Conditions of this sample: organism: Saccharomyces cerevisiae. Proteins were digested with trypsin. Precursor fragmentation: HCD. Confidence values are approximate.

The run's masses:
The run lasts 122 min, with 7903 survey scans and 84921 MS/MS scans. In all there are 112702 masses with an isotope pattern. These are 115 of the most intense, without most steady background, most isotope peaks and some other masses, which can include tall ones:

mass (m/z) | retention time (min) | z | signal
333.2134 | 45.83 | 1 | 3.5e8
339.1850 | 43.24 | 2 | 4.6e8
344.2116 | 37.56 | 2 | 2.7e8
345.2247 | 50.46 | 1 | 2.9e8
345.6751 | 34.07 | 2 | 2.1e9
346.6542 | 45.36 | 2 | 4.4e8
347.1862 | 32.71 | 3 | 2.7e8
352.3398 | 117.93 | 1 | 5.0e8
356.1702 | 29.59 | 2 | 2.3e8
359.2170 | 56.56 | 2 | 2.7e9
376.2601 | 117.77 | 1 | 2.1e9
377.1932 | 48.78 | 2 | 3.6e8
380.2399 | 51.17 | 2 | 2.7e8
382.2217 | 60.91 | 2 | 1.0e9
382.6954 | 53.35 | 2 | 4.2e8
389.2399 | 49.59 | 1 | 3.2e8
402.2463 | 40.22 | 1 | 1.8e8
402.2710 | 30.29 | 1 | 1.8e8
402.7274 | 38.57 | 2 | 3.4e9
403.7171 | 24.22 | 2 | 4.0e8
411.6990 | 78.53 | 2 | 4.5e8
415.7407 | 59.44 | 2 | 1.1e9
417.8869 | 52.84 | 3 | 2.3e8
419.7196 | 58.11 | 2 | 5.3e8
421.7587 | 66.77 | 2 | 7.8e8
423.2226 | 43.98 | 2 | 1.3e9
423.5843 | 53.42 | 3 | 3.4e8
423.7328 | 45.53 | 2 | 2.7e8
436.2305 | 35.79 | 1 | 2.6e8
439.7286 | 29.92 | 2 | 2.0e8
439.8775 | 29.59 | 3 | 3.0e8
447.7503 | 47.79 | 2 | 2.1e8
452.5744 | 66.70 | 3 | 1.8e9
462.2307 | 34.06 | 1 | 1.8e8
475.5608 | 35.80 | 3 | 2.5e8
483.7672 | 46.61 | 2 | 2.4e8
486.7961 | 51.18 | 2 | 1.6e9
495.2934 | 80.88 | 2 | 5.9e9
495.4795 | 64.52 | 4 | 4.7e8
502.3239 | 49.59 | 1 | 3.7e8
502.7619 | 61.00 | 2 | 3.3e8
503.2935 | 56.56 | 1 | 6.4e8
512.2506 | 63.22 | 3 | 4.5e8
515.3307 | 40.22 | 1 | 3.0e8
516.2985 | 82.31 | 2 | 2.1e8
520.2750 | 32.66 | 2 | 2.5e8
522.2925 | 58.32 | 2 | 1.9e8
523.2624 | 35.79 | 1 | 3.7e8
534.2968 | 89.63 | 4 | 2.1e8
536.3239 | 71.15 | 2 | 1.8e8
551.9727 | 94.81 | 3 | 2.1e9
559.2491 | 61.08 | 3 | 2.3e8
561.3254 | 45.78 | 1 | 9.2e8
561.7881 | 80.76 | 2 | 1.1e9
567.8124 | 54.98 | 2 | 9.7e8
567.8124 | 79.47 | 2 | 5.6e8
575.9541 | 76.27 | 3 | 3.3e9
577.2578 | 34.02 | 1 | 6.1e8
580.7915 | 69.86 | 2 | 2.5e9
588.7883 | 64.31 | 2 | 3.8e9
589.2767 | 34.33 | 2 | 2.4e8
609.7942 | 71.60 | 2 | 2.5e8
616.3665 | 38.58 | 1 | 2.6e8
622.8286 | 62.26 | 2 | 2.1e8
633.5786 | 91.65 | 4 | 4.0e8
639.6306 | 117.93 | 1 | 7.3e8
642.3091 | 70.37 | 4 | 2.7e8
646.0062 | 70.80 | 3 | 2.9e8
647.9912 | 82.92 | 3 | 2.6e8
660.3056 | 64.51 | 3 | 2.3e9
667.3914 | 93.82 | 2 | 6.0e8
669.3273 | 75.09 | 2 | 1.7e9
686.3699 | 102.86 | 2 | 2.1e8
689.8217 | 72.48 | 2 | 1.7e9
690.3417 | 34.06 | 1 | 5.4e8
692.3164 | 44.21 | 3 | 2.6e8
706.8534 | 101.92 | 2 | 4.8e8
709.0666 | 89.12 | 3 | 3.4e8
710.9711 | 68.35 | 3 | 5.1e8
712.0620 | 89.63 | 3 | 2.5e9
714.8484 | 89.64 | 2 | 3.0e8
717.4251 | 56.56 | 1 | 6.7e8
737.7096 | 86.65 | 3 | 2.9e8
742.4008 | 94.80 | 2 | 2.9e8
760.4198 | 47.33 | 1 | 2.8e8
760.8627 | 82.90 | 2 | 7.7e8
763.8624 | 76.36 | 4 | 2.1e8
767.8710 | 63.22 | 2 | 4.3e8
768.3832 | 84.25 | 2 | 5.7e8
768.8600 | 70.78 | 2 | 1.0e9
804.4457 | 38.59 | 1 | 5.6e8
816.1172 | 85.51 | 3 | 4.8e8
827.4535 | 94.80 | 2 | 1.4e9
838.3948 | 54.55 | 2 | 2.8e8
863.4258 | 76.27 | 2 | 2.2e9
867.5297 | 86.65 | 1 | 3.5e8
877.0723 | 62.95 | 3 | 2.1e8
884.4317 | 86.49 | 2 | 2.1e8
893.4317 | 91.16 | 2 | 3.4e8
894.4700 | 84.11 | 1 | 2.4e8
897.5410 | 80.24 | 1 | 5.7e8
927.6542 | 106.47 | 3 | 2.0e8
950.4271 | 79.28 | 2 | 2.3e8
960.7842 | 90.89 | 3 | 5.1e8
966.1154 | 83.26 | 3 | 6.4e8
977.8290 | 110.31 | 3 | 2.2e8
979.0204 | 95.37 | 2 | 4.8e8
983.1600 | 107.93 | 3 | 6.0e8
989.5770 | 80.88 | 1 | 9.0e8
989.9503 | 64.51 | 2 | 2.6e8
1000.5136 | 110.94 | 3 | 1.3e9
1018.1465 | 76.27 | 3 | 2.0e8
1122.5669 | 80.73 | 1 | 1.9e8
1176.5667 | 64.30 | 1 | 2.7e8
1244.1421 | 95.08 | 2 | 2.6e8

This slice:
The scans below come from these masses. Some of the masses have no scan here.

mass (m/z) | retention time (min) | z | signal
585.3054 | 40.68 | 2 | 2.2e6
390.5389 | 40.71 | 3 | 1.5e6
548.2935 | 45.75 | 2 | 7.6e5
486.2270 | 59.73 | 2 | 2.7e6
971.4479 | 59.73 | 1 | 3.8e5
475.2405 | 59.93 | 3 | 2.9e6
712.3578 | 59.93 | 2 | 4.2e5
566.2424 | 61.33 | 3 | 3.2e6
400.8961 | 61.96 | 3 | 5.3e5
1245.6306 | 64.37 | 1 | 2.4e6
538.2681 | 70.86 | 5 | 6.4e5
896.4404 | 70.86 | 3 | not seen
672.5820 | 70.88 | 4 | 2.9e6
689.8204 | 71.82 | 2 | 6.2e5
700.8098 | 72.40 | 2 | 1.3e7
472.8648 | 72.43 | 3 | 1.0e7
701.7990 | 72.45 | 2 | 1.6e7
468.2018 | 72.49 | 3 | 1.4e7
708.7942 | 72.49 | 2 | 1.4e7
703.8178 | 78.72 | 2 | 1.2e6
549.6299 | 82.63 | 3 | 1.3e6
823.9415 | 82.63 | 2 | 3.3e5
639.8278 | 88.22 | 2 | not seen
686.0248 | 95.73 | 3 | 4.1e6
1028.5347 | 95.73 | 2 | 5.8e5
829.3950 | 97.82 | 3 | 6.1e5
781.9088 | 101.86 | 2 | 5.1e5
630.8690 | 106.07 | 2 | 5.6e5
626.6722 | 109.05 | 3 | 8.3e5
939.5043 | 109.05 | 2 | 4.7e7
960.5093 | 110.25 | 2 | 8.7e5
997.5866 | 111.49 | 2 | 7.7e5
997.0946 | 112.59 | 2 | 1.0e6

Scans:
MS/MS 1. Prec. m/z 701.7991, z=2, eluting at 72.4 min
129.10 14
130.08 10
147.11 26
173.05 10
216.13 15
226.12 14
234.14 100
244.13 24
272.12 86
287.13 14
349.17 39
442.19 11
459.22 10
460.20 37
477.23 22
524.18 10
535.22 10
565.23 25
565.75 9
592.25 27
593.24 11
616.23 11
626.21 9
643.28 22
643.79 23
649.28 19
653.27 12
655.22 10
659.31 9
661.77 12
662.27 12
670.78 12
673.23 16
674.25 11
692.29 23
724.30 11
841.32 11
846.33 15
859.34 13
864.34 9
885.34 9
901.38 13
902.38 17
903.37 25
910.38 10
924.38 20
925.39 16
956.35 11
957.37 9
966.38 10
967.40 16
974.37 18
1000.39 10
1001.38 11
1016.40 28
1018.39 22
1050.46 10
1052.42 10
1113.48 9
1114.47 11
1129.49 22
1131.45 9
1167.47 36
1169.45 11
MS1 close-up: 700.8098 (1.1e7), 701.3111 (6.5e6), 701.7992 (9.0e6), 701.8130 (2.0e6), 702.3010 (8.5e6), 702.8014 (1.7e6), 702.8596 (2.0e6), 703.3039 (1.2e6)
Proposed peptides:
#1 DGVLDSVTDQDSK with an aluminium ion in place of three protons (+23.958 Da); the site is not settled - 0.90
Fragment matches: 147.11 is y1, 234.14 is y2, 349.17 is y3, 477.23 is y4, 592.25 is y5, 1018.39 is y9, 1131.45 is y10, 173.05 is b2, 272.12 is b3, 524.18 is b5, 1169.45 is b11, 129.10 is y1-H2O, 130.08 is y1-NH3, 216.13 is y2-H2O, 459.22 is y4-H2O, 460.20 is y4-NH3, 1000.39 is y9-H2O, 692.29 is b7-H2O, 244.13 is a3, 1001.38 is y9-H2O M+1

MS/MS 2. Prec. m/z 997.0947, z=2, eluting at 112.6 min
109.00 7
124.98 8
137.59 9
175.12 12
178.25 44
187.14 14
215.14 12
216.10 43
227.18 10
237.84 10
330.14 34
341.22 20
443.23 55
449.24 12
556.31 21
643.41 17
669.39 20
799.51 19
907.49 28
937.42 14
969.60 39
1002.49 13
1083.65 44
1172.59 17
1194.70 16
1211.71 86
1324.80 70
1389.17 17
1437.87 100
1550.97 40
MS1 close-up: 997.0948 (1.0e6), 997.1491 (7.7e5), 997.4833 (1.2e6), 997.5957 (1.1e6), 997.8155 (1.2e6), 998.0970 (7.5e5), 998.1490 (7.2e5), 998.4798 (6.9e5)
Proposed peptides:
#1 NTNLILIQNGLGVLELLR - 0.99
Fragment matches: 175.12 is y1, 643.41 is y5, 799.51 is y7, 969.60 is y9, 1083.65 is y10, 1211.71 is y11, 1324.80 is y12, 1437.87 is y13, 1550.97 is y14, 216.10 is b2, 330.14 is b3, 443.23 is b4, 556.31 is b5, 669.39 is b6, 1194.70 is b11, 227.18 is LI internal, 341.22 is NLI internal

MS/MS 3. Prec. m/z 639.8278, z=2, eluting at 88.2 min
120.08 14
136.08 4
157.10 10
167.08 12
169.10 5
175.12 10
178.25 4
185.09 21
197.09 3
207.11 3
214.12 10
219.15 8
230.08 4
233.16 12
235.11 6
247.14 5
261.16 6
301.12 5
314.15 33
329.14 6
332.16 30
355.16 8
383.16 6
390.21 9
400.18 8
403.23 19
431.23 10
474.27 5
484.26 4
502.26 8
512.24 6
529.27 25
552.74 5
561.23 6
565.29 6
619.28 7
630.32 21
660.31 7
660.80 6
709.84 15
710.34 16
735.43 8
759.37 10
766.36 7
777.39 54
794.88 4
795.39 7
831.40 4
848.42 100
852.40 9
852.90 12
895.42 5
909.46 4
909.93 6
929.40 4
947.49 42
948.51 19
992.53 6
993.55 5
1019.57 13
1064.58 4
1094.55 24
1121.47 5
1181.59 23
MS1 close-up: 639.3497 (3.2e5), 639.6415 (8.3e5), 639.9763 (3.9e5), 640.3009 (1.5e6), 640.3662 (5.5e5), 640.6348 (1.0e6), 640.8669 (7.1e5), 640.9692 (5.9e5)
Proposed peptides:
#1 PSFVAFTPQER - 0.99
Fragment matches: 175.12 is y1, 529.27 is y4, 630.32 is y5, 777.39 is y6, 848.42 is y7, 947.49 is y8, 1094.55 is y9, 1181.59 is y10, 185.09 is b2, 332.16 is b3, 431.23 is b4, 502.26 is b5, 512.24 is y4-NH3, 759.37 is y6-H2O, 831.40 is y7-NH3, 167.08 is b2-H2O, 314.15 is b3-H2O, 484.26 is b5-H2O, 157.10 is a2, 403.23 is a4, 474.27 is a5, 207.11 is SF-CO internal, 219.15 is FV-CO internal, 235.11 is SF internal, 247.14 is FV internal, 355.16 is PQE internal, 120.08 is imm F

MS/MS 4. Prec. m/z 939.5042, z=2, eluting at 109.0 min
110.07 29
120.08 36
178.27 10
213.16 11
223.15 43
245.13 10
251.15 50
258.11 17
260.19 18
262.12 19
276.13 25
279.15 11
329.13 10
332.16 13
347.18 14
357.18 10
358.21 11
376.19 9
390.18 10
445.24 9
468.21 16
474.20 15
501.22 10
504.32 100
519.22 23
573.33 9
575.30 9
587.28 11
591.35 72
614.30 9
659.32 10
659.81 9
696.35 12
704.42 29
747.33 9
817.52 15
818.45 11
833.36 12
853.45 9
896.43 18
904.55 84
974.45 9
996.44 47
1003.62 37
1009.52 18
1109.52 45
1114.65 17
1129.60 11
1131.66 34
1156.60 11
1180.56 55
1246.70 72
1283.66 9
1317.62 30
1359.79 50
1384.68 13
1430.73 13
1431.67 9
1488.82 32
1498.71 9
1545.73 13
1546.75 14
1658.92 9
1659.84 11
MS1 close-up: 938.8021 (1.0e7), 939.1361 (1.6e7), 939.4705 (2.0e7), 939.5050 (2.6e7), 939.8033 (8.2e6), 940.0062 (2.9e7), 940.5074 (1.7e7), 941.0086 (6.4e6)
Proposed peptides:
#1 GGFQELDQVSLLSPFLK - 0.99
Fragment matches: 260.19 is y2, 504.32 is y4, 591.35 is y5, 817.52 is y7, 904.55 is y8, 1003.62 is y9, 1131.66 is y10, 1246.70 is y11, 1359.79 is y12, 1488.82 is y13, 262.12 is b3, 390.18 is b4, 519.22 is b5, 747.33 is b7, 974.45 is b9, 573.33 is y5-H2O, 1114.65 is y10-NH3, 501.22 is b5-H2O, 614.30 is b6-H2O, 245.13 is PF internal, 258.11 is QE internal, 276.13 is FQ internal, 332.16 is SPF internal, 358.21 is PFL internal, 445.24 is LSPF internal, 120.08 is imm F
Likely co-fragmented peptide: HLNMTVAELFLDIHAIYEEQQGSR, 3+, precursor 938.80. Ions: 251.15 is b2, 696.35 is b6, 896.43 is b8, 996.44 is y8, 1009.52 is b9, 1109.52 is y9, 1180.56 is y10, 1317.62 is y11, 1545.73 is y13

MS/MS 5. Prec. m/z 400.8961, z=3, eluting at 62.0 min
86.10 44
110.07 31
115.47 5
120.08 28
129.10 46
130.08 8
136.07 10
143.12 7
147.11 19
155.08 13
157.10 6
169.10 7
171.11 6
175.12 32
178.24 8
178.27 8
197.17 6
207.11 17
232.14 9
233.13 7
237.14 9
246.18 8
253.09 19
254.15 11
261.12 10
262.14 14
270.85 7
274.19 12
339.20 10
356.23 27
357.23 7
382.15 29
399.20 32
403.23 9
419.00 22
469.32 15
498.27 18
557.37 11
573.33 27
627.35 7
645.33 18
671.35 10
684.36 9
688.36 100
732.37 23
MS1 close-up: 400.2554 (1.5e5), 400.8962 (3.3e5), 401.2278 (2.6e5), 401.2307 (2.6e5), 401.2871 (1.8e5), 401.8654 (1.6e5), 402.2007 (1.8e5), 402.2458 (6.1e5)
Proposed peptides:
#1 KGVAISFVHDK - 0.99
Fragment matches: 147.11 is y1, 262.14 is y2, 399.20 is y3, 498.27 is y4, 645.33 is y5, 732.37 is y6, 356.23 is b4, 469.32 is b5, 129.10 is y1-H2O, 130.08 is y1-NH3, 169.10 is b2-NH3, 339.20 is b4-NH3, 86.10 is imm L/I, 110.07 is imm H, 120.08 is imm F

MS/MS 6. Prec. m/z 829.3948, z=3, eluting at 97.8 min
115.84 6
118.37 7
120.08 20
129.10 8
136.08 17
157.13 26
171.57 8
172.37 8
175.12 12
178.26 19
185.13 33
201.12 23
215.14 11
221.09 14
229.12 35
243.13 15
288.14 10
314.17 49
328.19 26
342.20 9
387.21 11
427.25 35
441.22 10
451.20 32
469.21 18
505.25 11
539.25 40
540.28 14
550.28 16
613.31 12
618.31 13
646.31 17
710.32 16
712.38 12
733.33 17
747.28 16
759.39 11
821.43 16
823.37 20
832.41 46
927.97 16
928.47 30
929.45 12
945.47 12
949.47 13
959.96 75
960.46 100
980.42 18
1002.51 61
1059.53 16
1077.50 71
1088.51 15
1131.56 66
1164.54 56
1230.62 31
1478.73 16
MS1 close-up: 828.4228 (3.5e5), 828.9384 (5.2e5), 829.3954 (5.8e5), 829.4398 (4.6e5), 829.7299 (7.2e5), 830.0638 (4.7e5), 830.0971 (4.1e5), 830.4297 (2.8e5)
Proposed peptides:
#1 YGFTVPENQYDIVHLGPDFM[Oxidation]K - 0.90
Fragment matches: 441.22 is y3, 710.32 is y6, 960.46 is y8, 1059.53 is y9, 959.96 is y16++, 221.09 is b2, 469.21 is b4, 451.20 is b4-H2O, 1088.51 is b19-NH3++, 328.19 is DIV internal, 120.08 is imm F, 136.08 is imm Y

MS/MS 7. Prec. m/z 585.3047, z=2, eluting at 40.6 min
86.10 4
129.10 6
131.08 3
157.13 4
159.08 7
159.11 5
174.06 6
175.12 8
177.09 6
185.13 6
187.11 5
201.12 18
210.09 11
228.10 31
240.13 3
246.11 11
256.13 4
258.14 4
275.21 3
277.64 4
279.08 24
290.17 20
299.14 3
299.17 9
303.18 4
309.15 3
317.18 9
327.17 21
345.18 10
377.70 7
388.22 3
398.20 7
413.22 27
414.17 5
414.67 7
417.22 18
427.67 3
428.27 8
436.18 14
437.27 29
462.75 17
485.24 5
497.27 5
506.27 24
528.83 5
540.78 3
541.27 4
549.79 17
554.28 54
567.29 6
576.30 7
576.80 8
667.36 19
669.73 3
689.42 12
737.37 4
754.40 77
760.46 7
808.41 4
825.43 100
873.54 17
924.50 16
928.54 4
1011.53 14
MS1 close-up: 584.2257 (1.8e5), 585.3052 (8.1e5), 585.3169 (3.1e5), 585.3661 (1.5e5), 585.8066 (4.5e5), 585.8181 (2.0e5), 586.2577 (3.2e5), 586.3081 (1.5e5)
Proposed peptides:
#1 ASSVASIHNQR - 0.99
Fragment matches: 175.12 is y1, 303.18 is y2, 417.22 is y3, 554.28 is y4, 667.36 is y5, 754.40 is y6, 377.70 is y6++, 825.43 is y7, 413.22 is y7++, 924.50 is y8, 462.75 is y8++, 1011.53 is y9, 506.27 is y9++, 549.79 is y10++, 159.08 is b2, 246.11 is b3, 345.18 is b4, 737.37 is y6-NH3, 808.41 is y7-NH3, 497.27 is y9-H2O++, 540.78 is y10-H2O++, 541.27 is y10-NH3++, 228.10 is b3-H2O, 327.17 is b4-H2O, 398.20 is b5-H2O, 485.24 is b6-H2O, 131.08 is a2, 317.18 is a4, 576.30 is precursor-H2O++, 576.80 is precursor-NH3++, 159.11 is SV-CO internal, 187.11 is SV internal, 201.12 is SI internal, 240.13 is SVA-H2O internal, 258.14 is SVA internal, 86.10 is imm L/I

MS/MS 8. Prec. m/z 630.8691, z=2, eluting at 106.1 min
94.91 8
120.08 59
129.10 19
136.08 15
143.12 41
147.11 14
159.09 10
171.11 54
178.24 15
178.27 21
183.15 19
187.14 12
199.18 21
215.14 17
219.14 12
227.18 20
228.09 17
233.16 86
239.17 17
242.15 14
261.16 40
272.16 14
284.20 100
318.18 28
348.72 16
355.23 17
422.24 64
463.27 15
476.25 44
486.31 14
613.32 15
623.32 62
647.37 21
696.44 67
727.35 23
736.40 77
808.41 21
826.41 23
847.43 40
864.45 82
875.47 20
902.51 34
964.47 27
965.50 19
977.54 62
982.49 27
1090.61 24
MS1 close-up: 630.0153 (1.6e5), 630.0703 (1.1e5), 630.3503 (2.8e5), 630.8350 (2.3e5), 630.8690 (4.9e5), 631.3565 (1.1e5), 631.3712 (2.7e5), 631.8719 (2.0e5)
Proposed peptides:
#1 GILLQLFGGTNK - 0.99
Fragment matches: 147.11 is y1, 261.16 is y2, 476.25 is y5, 623.32 is y6, 736.40 is y7, 864.45 is y8, 977.54 is y9, 1090.61 is y10, 171.11 is b2, 284.20 is b3, 129.10 is y1-H2O, 847.43 is y8-NH3, 143.12 is a2, 318.18 is LFG internal, 355.23 is LLQ internal, 120.08 is imm F

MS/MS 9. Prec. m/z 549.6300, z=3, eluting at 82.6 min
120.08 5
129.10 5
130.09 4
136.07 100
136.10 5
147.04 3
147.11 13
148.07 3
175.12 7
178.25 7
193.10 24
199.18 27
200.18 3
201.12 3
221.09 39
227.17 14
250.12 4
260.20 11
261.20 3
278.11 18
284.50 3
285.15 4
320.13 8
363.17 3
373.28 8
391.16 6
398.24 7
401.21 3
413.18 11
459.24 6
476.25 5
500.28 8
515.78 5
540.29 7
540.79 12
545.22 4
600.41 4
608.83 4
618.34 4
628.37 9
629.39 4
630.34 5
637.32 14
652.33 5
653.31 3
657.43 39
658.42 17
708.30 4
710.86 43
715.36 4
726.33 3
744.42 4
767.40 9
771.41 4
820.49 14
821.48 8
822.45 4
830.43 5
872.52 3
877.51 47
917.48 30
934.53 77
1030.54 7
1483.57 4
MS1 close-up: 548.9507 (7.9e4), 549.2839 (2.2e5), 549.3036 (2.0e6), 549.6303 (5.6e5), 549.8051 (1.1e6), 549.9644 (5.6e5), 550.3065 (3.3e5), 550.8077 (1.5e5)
Proposed peptides:
#1 ILFGDAISSDKPIDR - 0.99
Fragment matches: 175.12 is y1, 500.28 is y4, 628.37 is y5, 830.43 is y7, 917.48 is y8, 459.24 is y8++, 1030.54 is y9, 515.78 is y9++, 637.32 is y12++, 710.86 is y13++, 767.40 is y14++, 227.17 is b2, 199.18 is a2, 320.13 is FGD internal, 391.16 is FGDA internal, 120.08 is imm F

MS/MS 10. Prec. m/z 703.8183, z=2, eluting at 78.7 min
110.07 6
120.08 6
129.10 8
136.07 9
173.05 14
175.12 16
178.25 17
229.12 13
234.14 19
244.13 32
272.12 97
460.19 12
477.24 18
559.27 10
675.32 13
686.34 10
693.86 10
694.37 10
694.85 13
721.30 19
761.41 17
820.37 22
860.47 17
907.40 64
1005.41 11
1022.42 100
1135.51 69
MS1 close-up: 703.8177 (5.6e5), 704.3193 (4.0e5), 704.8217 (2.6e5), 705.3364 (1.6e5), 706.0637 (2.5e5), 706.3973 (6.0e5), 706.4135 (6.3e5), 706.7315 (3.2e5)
Compared with scan 1, the neutral mass is about 4.04 Da heavier. The peaks in common include scan 1's b2, b3, y2 and y4. Moved by the same mass: scan 1's y9 to 1022.42, y10 to 1135.51.
Proposed peptides:
#1 DGVLDSVT[Formyl]DQDSK - 0.85
Fragment matches: 234.14 is y2, 477.24 is y4, 721.30 is y6, 820.37 is y7, 907.40 is y8, 1022.42 is y9, 1135.51 is y10, 173.05 is b2, 272.12 is b3, 686.34 is b7, 129.10 is y1-H2O, 1005.41 is y9-NH3, 244.13 is a3, 229.12 is LD internal

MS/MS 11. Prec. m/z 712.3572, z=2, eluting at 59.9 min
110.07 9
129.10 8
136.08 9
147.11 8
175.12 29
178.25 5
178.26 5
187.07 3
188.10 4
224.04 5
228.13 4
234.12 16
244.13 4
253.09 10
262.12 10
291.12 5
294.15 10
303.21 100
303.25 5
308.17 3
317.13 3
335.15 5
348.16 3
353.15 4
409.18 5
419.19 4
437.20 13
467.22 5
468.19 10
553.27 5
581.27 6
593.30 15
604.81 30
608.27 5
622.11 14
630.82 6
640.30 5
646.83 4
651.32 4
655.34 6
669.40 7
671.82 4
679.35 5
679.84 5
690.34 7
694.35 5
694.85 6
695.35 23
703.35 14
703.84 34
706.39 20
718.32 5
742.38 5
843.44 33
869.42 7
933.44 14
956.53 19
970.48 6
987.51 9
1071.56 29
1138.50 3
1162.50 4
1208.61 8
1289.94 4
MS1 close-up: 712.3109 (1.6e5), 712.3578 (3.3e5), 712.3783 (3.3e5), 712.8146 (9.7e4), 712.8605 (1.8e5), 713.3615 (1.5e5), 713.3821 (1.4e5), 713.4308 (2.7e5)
Proposed peptides:
#1 NTHDLHLRPGTY - 0.99
Fragment matches: 437.20 is y4, 593.30 is y5, 706.39 is y6, 843.44 is y7, 956.53 is y8, 1071.56 is y9, 1208.61 is y10, 604.81 is y10++, 655.34 is y11++, 353.15 is b3, 468.19 is b4, 581.27 is b5, 718.32 is b6, 987.51 is b8, 419.19 is y4-H2O, 335.15 is b3-H2O, 970.48 is b8-NH3, 188.10 is a2, 553.27 is a5, 703.35 is precursor-H2O++, 703.84 is precursor-NH3++, 253.09 is HD internal, 110.07 is imm H, 136.08 is imm Y

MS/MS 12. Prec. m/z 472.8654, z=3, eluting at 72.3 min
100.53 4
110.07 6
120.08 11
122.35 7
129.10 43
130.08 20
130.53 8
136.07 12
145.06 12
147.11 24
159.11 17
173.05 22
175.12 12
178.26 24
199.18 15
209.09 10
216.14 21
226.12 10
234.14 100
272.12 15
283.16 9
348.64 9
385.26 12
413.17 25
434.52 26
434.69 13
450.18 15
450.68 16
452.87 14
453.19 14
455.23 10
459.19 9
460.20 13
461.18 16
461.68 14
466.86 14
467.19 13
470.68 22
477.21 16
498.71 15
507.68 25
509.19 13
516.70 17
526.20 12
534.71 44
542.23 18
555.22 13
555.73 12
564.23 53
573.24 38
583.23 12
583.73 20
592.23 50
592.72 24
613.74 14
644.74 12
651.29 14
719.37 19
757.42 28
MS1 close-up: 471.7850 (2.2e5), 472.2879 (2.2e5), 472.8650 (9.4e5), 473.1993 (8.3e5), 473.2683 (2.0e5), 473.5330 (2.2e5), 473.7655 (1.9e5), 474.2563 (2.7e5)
Against scan 10, the neutral mass is about 9.95 Da heavier. Shared peaks include that scan's b2, b3 and y2.
Proposed peptides:
#1 DGVLDSVTDQDSK and a calcium ion in place of two protons (+37.947 Da), position not fixed by the fragments - 0.90
Fragment matches: 147.11 is y1, 234.14 is y2, 516.70 is y9++, 573.24 is y10++, 651.29 is y12++, 434.52 is y12+++, 173.05 is b2, 272.12 is b3, 129.10 is y1-H2O, 130.08 is y1-NH3, 216.14 is y2-H2O, 460.20 is y4-NH3, 507.68 is y9-H2O++, 564.23 is y10-H2O++, 145.06 is a2, 466.86 is precursor-H2O+++, 467.19 is precursor-NH3+++

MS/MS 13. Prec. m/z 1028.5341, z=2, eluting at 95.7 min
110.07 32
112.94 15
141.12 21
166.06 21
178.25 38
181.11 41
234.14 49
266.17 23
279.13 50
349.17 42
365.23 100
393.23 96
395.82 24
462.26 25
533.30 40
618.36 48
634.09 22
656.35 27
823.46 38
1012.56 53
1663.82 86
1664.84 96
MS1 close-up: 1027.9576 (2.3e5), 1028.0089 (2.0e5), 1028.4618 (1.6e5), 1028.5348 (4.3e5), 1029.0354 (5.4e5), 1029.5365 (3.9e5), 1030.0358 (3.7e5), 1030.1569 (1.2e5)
Proposed peptides:
#1 AIAHPSFVSIEEIEAIDSK - 0.90
Fragment matches: 234.14 is y2, 349.17 is y3, 462.26 is y4, 533.30 is y5, 1663.82 is y15, 393.23 is b4, 823.46 is b8, 365.23 is a4, 110.07 is imm H

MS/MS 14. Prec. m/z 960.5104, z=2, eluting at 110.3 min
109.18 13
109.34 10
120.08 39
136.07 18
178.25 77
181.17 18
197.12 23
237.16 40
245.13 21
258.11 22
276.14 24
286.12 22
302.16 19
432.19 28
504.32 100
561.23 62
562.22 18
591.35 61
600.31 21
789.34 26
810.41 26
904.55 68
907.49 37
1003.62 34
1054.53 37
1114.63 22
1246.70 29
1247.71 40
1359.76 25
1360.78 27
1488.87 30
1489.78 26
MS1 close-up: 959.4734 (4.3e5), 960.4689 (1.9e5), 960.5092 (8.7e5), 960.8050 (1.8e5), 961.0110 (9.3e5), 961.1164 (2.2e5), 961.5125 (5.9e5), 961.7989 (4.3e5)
Compared with scan 4, the neutral mass is about 42.01 Da heavier. The peaks in common include that scan's y4, y5, y8, y9 and y11. Moved by the same mass: scan 4's b4 to 432.19, b5 to 561.23, b7 to 789.34.
Proposed peptides:
#1 [Acetyl]-GGFQELDQVSLLSPFLK - 0.85
Fragment matches: 504.32 is y4, 591.35 is y5, 904.55 is y8, 1003.62 is y9, 1246.70 is y11, 432.19 is b4, 561.23 is b5, 789.34 is b7, 1114.63 is y10-NH3, 276.14 is a3, 120.08 is imm F, 1247.71 is y11 M+1

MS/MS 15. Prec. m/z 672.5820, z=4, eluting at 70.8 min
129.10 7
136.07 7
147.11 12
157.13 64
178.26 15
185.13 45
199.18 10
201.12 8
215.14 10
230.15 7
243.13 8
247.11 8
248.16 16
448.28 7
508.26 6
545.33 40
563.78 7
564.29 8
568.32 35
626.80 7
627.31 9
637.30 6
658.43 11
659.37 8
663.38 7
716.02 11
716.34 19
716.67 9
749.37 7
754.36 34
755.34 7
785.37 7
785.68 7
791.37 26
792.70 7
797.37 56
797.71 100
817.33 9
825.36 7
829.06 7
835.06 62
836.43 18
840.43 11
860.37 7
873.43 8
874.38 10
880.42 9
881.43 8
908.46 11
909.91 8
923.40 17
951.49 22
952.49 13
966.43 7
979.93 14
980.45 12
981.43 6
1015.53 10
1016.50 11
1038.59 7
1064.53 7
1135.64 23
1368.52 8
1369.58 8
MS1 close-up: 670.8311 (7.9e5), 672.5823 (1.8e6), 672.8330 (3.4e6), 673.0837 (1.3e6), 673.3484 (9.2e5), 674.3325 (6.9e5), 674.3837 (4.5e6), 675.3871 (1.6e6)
Proposed peptides:
#1 ALIEDNSEHDQYHPSGHVIPSLTK - 0.99
Fragment matches: 147.11 is y1, 248.16 is y2, 448.28 is y4, 545.33 is y5, 1038.59 is y10, 1135.64 is y11, 568.32 is y11++, 908.46 is y16++, 1016.50 is y18++, 716.02 is y19+++, 754.36 is y20+++, 797.37 is y21+++, 835.06 is y22+++, 185.13 is b2, 825.36 is b14++, 129.10 is y1-H2O, 230.15 is y2-H2O, 1064.53 is y19-H2O++, 860.37 is b15-NH3++, 157.13 is a2, 201.12 is SL internal, 215.14 is LT internal, 243.13 is IE internal, 136.07 is imm Y, 797.71 is y21+++ M+1

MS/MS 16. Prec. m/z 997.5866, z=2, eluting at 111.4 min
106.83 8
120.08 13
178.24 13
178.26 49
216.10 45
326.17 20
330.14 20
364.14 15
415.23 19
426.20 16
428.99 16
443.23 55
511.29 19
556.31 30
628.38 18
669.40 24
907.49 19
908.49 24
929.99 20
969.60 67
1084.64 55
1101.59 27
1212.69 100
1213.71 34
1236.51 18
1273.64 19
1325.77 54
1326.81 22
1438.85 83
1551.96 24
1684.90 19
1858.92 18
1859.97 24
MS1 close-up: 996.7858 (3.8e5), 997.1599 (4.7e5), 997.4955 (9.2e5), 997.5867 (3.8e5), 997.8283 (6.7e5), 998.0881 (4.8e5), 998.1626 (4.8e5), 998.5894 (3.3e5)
Relative to scan 2, the neutral mass is about 0.98 Da heavier. The peaks in common include scan 2's b2, b3, b4, b5, b6 and y9. Shifted by that mass: that scan's y10 to 1084.64, y11 to 1212.69, y12 to 1325.77, y13 to 1438.85, y14 to 1551.96.
Proposed peptides:
#1 NTNLILIQN[Deamidated]GLGVLELLR - 0.90
Fragment matches: 969.60 is y9, 1084.64 is y10, 1212.69 is y11, 1325.77 is y12, 1438.85 is y13, 1551.96 is y14, 216.10 is b2, 330.14 is b3, 443.23 is b4, 556.31 is b5, 669.40 is b6, 426.20 is b4-NH3, 415.23 is a4

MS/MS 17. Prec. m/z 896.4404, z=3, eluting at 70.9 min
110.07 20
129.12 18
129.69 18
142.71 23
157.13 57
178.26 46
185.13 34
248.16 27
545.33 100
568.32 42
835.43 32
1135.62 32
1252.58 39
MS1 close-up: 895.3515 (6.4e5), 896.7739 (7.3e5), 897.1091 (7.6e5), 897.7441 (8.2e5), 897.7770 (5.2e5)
Same neutral mass as scan 15, at another charge and at about the same time. Shared peaks include that scan's b2, y2, y5 and y11++.
Proposed peptides:
#1 ALIEDNSEHDQYHPSGHVIPSLTK - 0.60
Fragment matches: 248.16 is y2, 545.33 is y5, 568.32 is y11++, 185.13 is b2, 157.13 is a2, 110.07 is imm H

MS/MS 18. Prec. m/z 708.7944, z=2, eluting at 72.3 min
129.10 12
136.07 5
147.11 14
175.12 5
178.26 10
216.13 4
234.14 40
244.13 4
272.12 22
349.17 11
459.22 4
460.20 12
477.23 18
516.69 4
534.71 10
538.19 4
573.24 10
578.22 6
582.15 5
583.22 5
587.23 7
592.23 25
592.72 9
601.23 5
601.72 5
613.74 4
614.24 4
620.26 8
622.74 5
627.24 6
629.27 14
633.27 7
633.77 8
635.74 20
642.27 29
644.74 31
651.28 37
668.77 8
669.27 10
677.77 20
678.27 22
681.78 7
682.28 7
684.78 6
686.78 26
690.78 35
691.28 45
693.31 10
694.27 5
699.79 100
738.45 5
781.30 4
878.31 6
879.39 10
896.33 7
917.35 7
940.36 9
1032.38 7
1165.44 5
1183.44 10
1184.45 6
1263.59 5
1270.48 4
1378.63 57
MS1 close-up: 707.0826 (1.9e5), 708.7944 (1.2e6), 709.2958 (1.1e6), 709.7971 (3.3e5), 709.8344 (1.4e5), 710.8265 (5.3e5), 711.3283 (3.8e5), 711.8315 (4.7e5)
The same neutral mass as scan 12, in a different charge state and at about the same time. Shared peaks include that scan's b3, y1, y2, y9++, y10++ and y12++.
Proposed peptides:
#1 DGVLDSVTDQDSK plus a calcium ion in place of two protons (+37.947 Da), site not determined - 0.90
Fragment matches: 147.11 is y1, 234.14 is y2, 349.17 is y3, 477.23 is y4, 693.31 is y6, 879.39 is y8, 1032.38 is y9, 516.69 is y9++, 573.24 is y10++, 651.28 is y12++, 272.12 is b3, 538.19 is b5, 940.36 is b9, 1183.44 is b11, 1270.48 is b12, 129.10 is y1-H2O, 216.13 is y2-H2O, 459.22 is y4-H2O, 460.20 is y4-NH3, 642.27 is y12-H2O++, 1165.44 is b11-H2O, 244.13 is a3, 699.79 is precursor-H2O++

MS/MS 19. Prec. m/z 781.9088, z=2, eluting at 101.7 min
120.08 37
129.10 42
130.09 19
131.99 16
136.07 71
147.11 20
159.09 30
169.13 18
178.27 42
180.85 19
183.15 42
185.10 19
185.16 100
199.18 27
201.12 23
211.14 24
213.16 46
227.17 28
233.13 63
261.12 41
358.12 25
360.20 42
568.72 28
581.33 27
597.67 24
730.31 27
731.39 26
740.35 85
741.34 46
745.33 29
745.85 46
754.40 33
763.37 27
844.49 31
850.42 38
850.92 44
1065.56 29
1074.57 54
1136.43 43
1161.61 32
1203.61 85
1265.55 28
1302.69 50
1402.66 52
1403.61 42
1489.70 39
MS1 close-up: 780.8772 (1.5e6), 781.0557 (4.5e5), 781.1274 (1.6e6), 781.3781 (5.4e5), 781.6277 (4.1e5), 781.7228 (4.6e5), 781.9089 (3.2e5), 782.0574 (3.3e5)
Proposed peptides:
#1 M[Oxidation]LVETELLNELSR - 0.90
Fragment matches: 844.49 is y7, 1074.57 is y9, 1203.61 is y10, 1302.69 is y11, 261.12 is b2, 360.20 is b3, 233.13 is a2

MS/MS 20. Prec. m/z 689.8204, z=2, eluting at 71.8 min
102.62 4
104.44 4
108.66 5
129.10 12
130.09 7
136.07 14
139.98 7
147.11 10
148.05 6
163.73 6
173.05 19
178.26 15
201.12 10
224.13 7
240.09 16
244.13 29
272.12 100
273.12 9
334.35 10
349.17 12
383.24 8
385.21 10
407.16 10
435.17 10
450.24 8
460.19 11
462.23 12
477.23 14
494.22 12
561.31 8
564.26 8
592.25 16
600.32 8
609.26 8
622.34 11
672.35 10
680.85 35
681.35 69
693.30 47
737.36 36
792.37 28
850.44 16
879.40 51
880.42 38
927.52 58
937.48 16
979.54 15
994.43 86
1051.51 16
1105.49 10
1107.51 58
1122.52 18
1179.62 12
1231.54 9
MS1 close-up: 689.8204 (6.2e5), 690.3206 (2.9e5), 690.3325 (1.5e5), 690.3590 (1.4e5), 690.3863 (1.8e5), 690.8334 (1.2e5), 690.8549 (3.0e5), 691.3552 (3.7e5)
Relative to scan 1, the neutral mass is about 23.96 Da lighter. Recurring here: that scan's b2, b3, y1, y3, y4 and y5. Moved by the same mass: scan 1's y9 to 994.43, y10 to 1107.51.
Proposed peptides:
#1 DGVLDSVTDQDSK - 0.99
Fragment matches: 147.11 is y1, 349.17 is y3, 477.23 is y4, 592.25 is y5, 693.30 is y6, 792.37 is y7, 879.40 is y8, 994.43 is y9, 1107.51 is y10, 173.05 is b2, 272.12 is b3, 385.21 is b4, 129.10 is y1-H2O, 130.09 is y1-NH3, 244.13 is a3, 201.12 is VT internal

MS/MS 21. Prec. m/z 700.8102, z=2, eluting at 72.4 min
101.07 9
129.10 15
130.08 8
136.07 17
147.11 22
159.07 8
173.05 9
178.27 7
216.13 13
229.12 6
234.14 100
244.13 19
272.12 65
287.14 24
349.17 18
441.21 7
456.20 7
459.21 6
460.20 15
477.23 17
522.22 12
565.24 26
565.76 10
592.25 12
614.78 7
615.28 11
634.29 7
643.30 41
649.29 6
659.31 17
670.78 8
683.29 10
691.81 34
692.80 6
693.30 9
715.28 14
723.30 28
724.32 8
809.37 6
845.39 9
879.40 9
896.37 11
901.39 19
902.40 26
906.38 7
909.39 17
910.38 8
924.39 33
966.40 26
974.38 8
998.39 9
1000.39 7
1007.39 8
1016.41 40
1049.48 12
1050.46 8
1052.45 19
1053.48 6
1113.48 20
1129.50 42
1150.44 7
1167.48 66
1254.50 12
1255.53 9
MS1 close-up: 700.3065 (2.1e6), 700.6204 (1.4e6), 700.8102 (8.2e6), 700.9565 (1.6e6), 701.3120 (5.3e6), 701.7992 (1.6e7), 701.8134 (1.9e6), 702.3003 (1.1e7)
Compared with scan 20, this peptide measures about 21.98 Da heavier. The peaks in common include scan 20's b2, b3, y1, y3, y4, y5, y6 and y8. Moved by the same mass: that scan's y9 to 1016.41, y10 to 1129.50.
Proposed peptides:
#1 DGVLDSVTDQDSK + a sodium ion in place of a proton (+21.982 Da) (site open) - 0.90
Fragment matches: 147.11 is y1, 234.14 is y2, 349.17 is y3, 477.23 is y4, 592.25 is y5, 693.30 is y6, 879.40 is y8, 1016.41 is y9, 1129.50 is y10, 565.24 is y10++, 614.78 is y11++, 643.30 is y12++, 173.05 is b2, 272.12 is b3, 522.22 is b5, 809.37 is b8, 924.39 is b9, 1052.45 is b10, 1167.48 is b11, 1254.50 is b12, 129.10 is y1-H2O, 130.08 is y1-NH3, 216.13 is y2-H2O, 459.21 is y4-H2O, 460.20 is y4-NH3, 998.39 is y9-H2O, 634.29 is y12-H2O++, 906.38 is b9-H2O, 1150.44 is b11-NH3, 244.13 is a3, 691.81 is precursor-H2O++, 101.07 is imm Q

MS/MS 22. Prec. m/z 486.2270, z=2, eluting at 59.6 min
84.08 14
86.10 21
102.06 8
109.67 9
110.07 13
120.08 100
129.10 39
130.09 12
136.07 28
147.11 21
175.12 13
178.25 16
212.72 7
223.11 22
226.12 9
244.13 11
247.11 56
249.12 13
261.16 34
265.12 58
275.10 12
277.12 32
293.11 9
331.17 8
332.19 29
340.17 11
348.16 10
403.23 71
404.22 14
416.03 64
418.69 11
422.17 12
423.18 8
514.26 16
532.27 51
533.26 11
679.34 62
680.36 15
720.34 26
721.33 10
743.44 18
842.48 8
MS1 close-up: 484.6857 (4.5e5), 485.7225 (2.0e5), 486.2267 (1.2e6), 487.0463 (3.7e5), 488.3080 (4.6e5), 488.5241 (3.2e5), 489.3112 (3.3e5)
Proposed peptides:
#1 EYFEAANK - 0.99
Fragment matches: 147.11 is y1, 261.16 is y2, 332.19 is y3, 403.23 is y4, 532.27 is y5, 679.34 is y6, 340.17 is y6++, 293.11 is b2, 129.10 is y1-H2O, 130.09 is y1-NH3, 244.13 is y2-NH3, 514.26 is y5-H2O, 331.17 is y6-H2O++, 275.10 is b2-H2O, 422.17 is b3-H2O, 102.06 is a1, 265.12 is a2, 249.12 is FE-CO internal, 277.12 is FE internal, 84.08 is imm K-NH3, 120.08 is imm F, 136.07 is imm Y

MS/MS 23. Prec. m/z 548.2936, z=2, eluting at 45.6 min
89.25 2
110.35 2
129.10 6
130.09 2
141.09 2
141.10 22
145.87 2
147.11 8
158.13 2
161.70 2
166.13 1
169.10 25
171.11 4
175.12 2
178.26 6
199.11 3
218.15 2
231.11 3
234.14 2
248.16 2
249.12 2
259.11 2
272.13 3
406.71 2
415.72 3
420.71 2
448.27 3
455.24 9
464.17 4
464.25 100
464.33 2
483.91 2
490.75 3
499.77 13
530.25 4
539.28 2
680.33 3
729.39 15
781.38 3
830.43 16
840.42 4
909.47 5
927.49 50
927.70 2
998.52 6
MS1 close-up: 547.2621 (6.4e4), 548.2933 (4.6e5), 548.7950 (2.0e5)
Proposed peptides:
#1 PAPTGSHSLTK - 0.99
Fragment matches: 147.11 is y1, 248.16 is y2, 448.27 is y4, 729.39 is y7, 830.43 is y8, 415.72 is y8++, 927.49 is y9, 464.25 is y9++, 998.52 is y10, 499.77 is y10++, 169.10 is b2, 129.10 is y1-H2O, 130.09 is y1-NH3, 406.71 is y8-H2O++, 909.47 is y9-H2O, 455.24 is y9-H2O++, 490.75 is y10-H2O++, 141.10 is a2, 171.11 is PT-CO internal, 199.11 is PT internal

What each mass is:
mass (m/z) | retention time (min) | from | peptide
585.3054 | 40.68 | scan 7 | ASSVASIHNQR
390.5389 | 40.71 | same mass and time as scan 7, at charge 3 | ASSVASIHNQR
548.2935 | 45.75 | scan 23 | PAPTGSHSLTK
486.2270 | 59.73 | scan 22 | EYFEAANK
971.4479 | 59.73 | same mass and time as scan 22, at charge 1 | EYFEAANK
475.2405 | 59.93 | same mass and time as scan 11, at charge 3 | NTHDLHLRPGTY
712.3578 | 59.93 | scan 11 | NTHDLHLRPGTY
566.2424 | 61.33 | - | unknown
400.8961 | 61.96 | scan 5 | KGVAISFVHDK
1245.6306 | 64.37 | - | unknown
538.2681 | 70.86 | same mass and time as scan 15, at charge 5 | ALIEDNSEHDQYHPSGHVIPSLTK
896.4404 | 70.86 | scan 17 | ALIEDNSEHDQYHPSGHVIPSLTK (uncertain)
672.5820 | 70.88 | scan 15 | ALIEDNSEHDQYHPSGHVIPSLTK
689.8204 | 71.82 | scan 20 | DGVLDSVTDQDSK
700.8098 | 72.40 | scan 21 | DGVLDSVTDQDSK and a sodium ion in place of a proton (+21.982 Da), position not fixed by the fragments
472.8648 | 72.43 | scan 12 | DGVLDSVTDQDSK, carrying a calcium ion in place of two protons (+37.947 Da) at an undetermined site
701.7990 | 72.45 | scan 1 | DGVLDSVTDQDSK with an aluminium ion in place of three protons (+23.958 Da); the site is not settled
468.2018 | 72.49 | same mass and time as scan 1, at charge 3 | DGVLDSVTDQDSK with an aluminium ion in place of three protons (+23.958 Da); the site is not settled
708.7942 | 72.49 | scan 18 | DGVLDSVTDQDSK with a calcium ion in place of two protons (+37.947 Da) (unlocalised)
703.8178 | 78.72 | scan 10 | DGVLDSVT[Formyl]DQDSK
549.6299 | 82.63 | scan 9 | ILFGDAISSDKPIDR
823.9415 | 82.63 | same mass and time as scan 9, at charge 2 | ILFGDAISSDKPIDR
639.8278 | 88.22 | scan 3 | PSFVAFTPQER
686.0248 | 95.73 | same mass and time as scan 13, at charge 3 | AIAHPSFVSIEEIEAIDSK
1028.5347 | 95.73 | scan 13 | AIAHPSFVSIEEIEAIDSK
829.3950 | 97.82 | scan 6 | YGFTVPENQYDIVHLGPDFM[Oxidation]K
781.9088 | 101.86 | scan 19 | M[Oxidation]LVETELLNELSR
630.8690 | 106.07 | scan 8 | GILLQLFGGTNK
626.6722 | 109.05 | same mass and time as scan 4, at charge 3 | GGFQELDQVSLLSPFLK
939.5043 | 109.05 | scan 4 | GGFQELDQVSLLSPFLK
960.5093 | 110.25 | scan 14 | [Acetyl]-GGFQELDQVSLLSPFLK
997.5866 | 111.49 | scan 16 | NTNLILIQN[Deamidated]GLGVLELLR
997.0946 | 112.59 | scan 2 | NTNLILIQNGLGVLELLR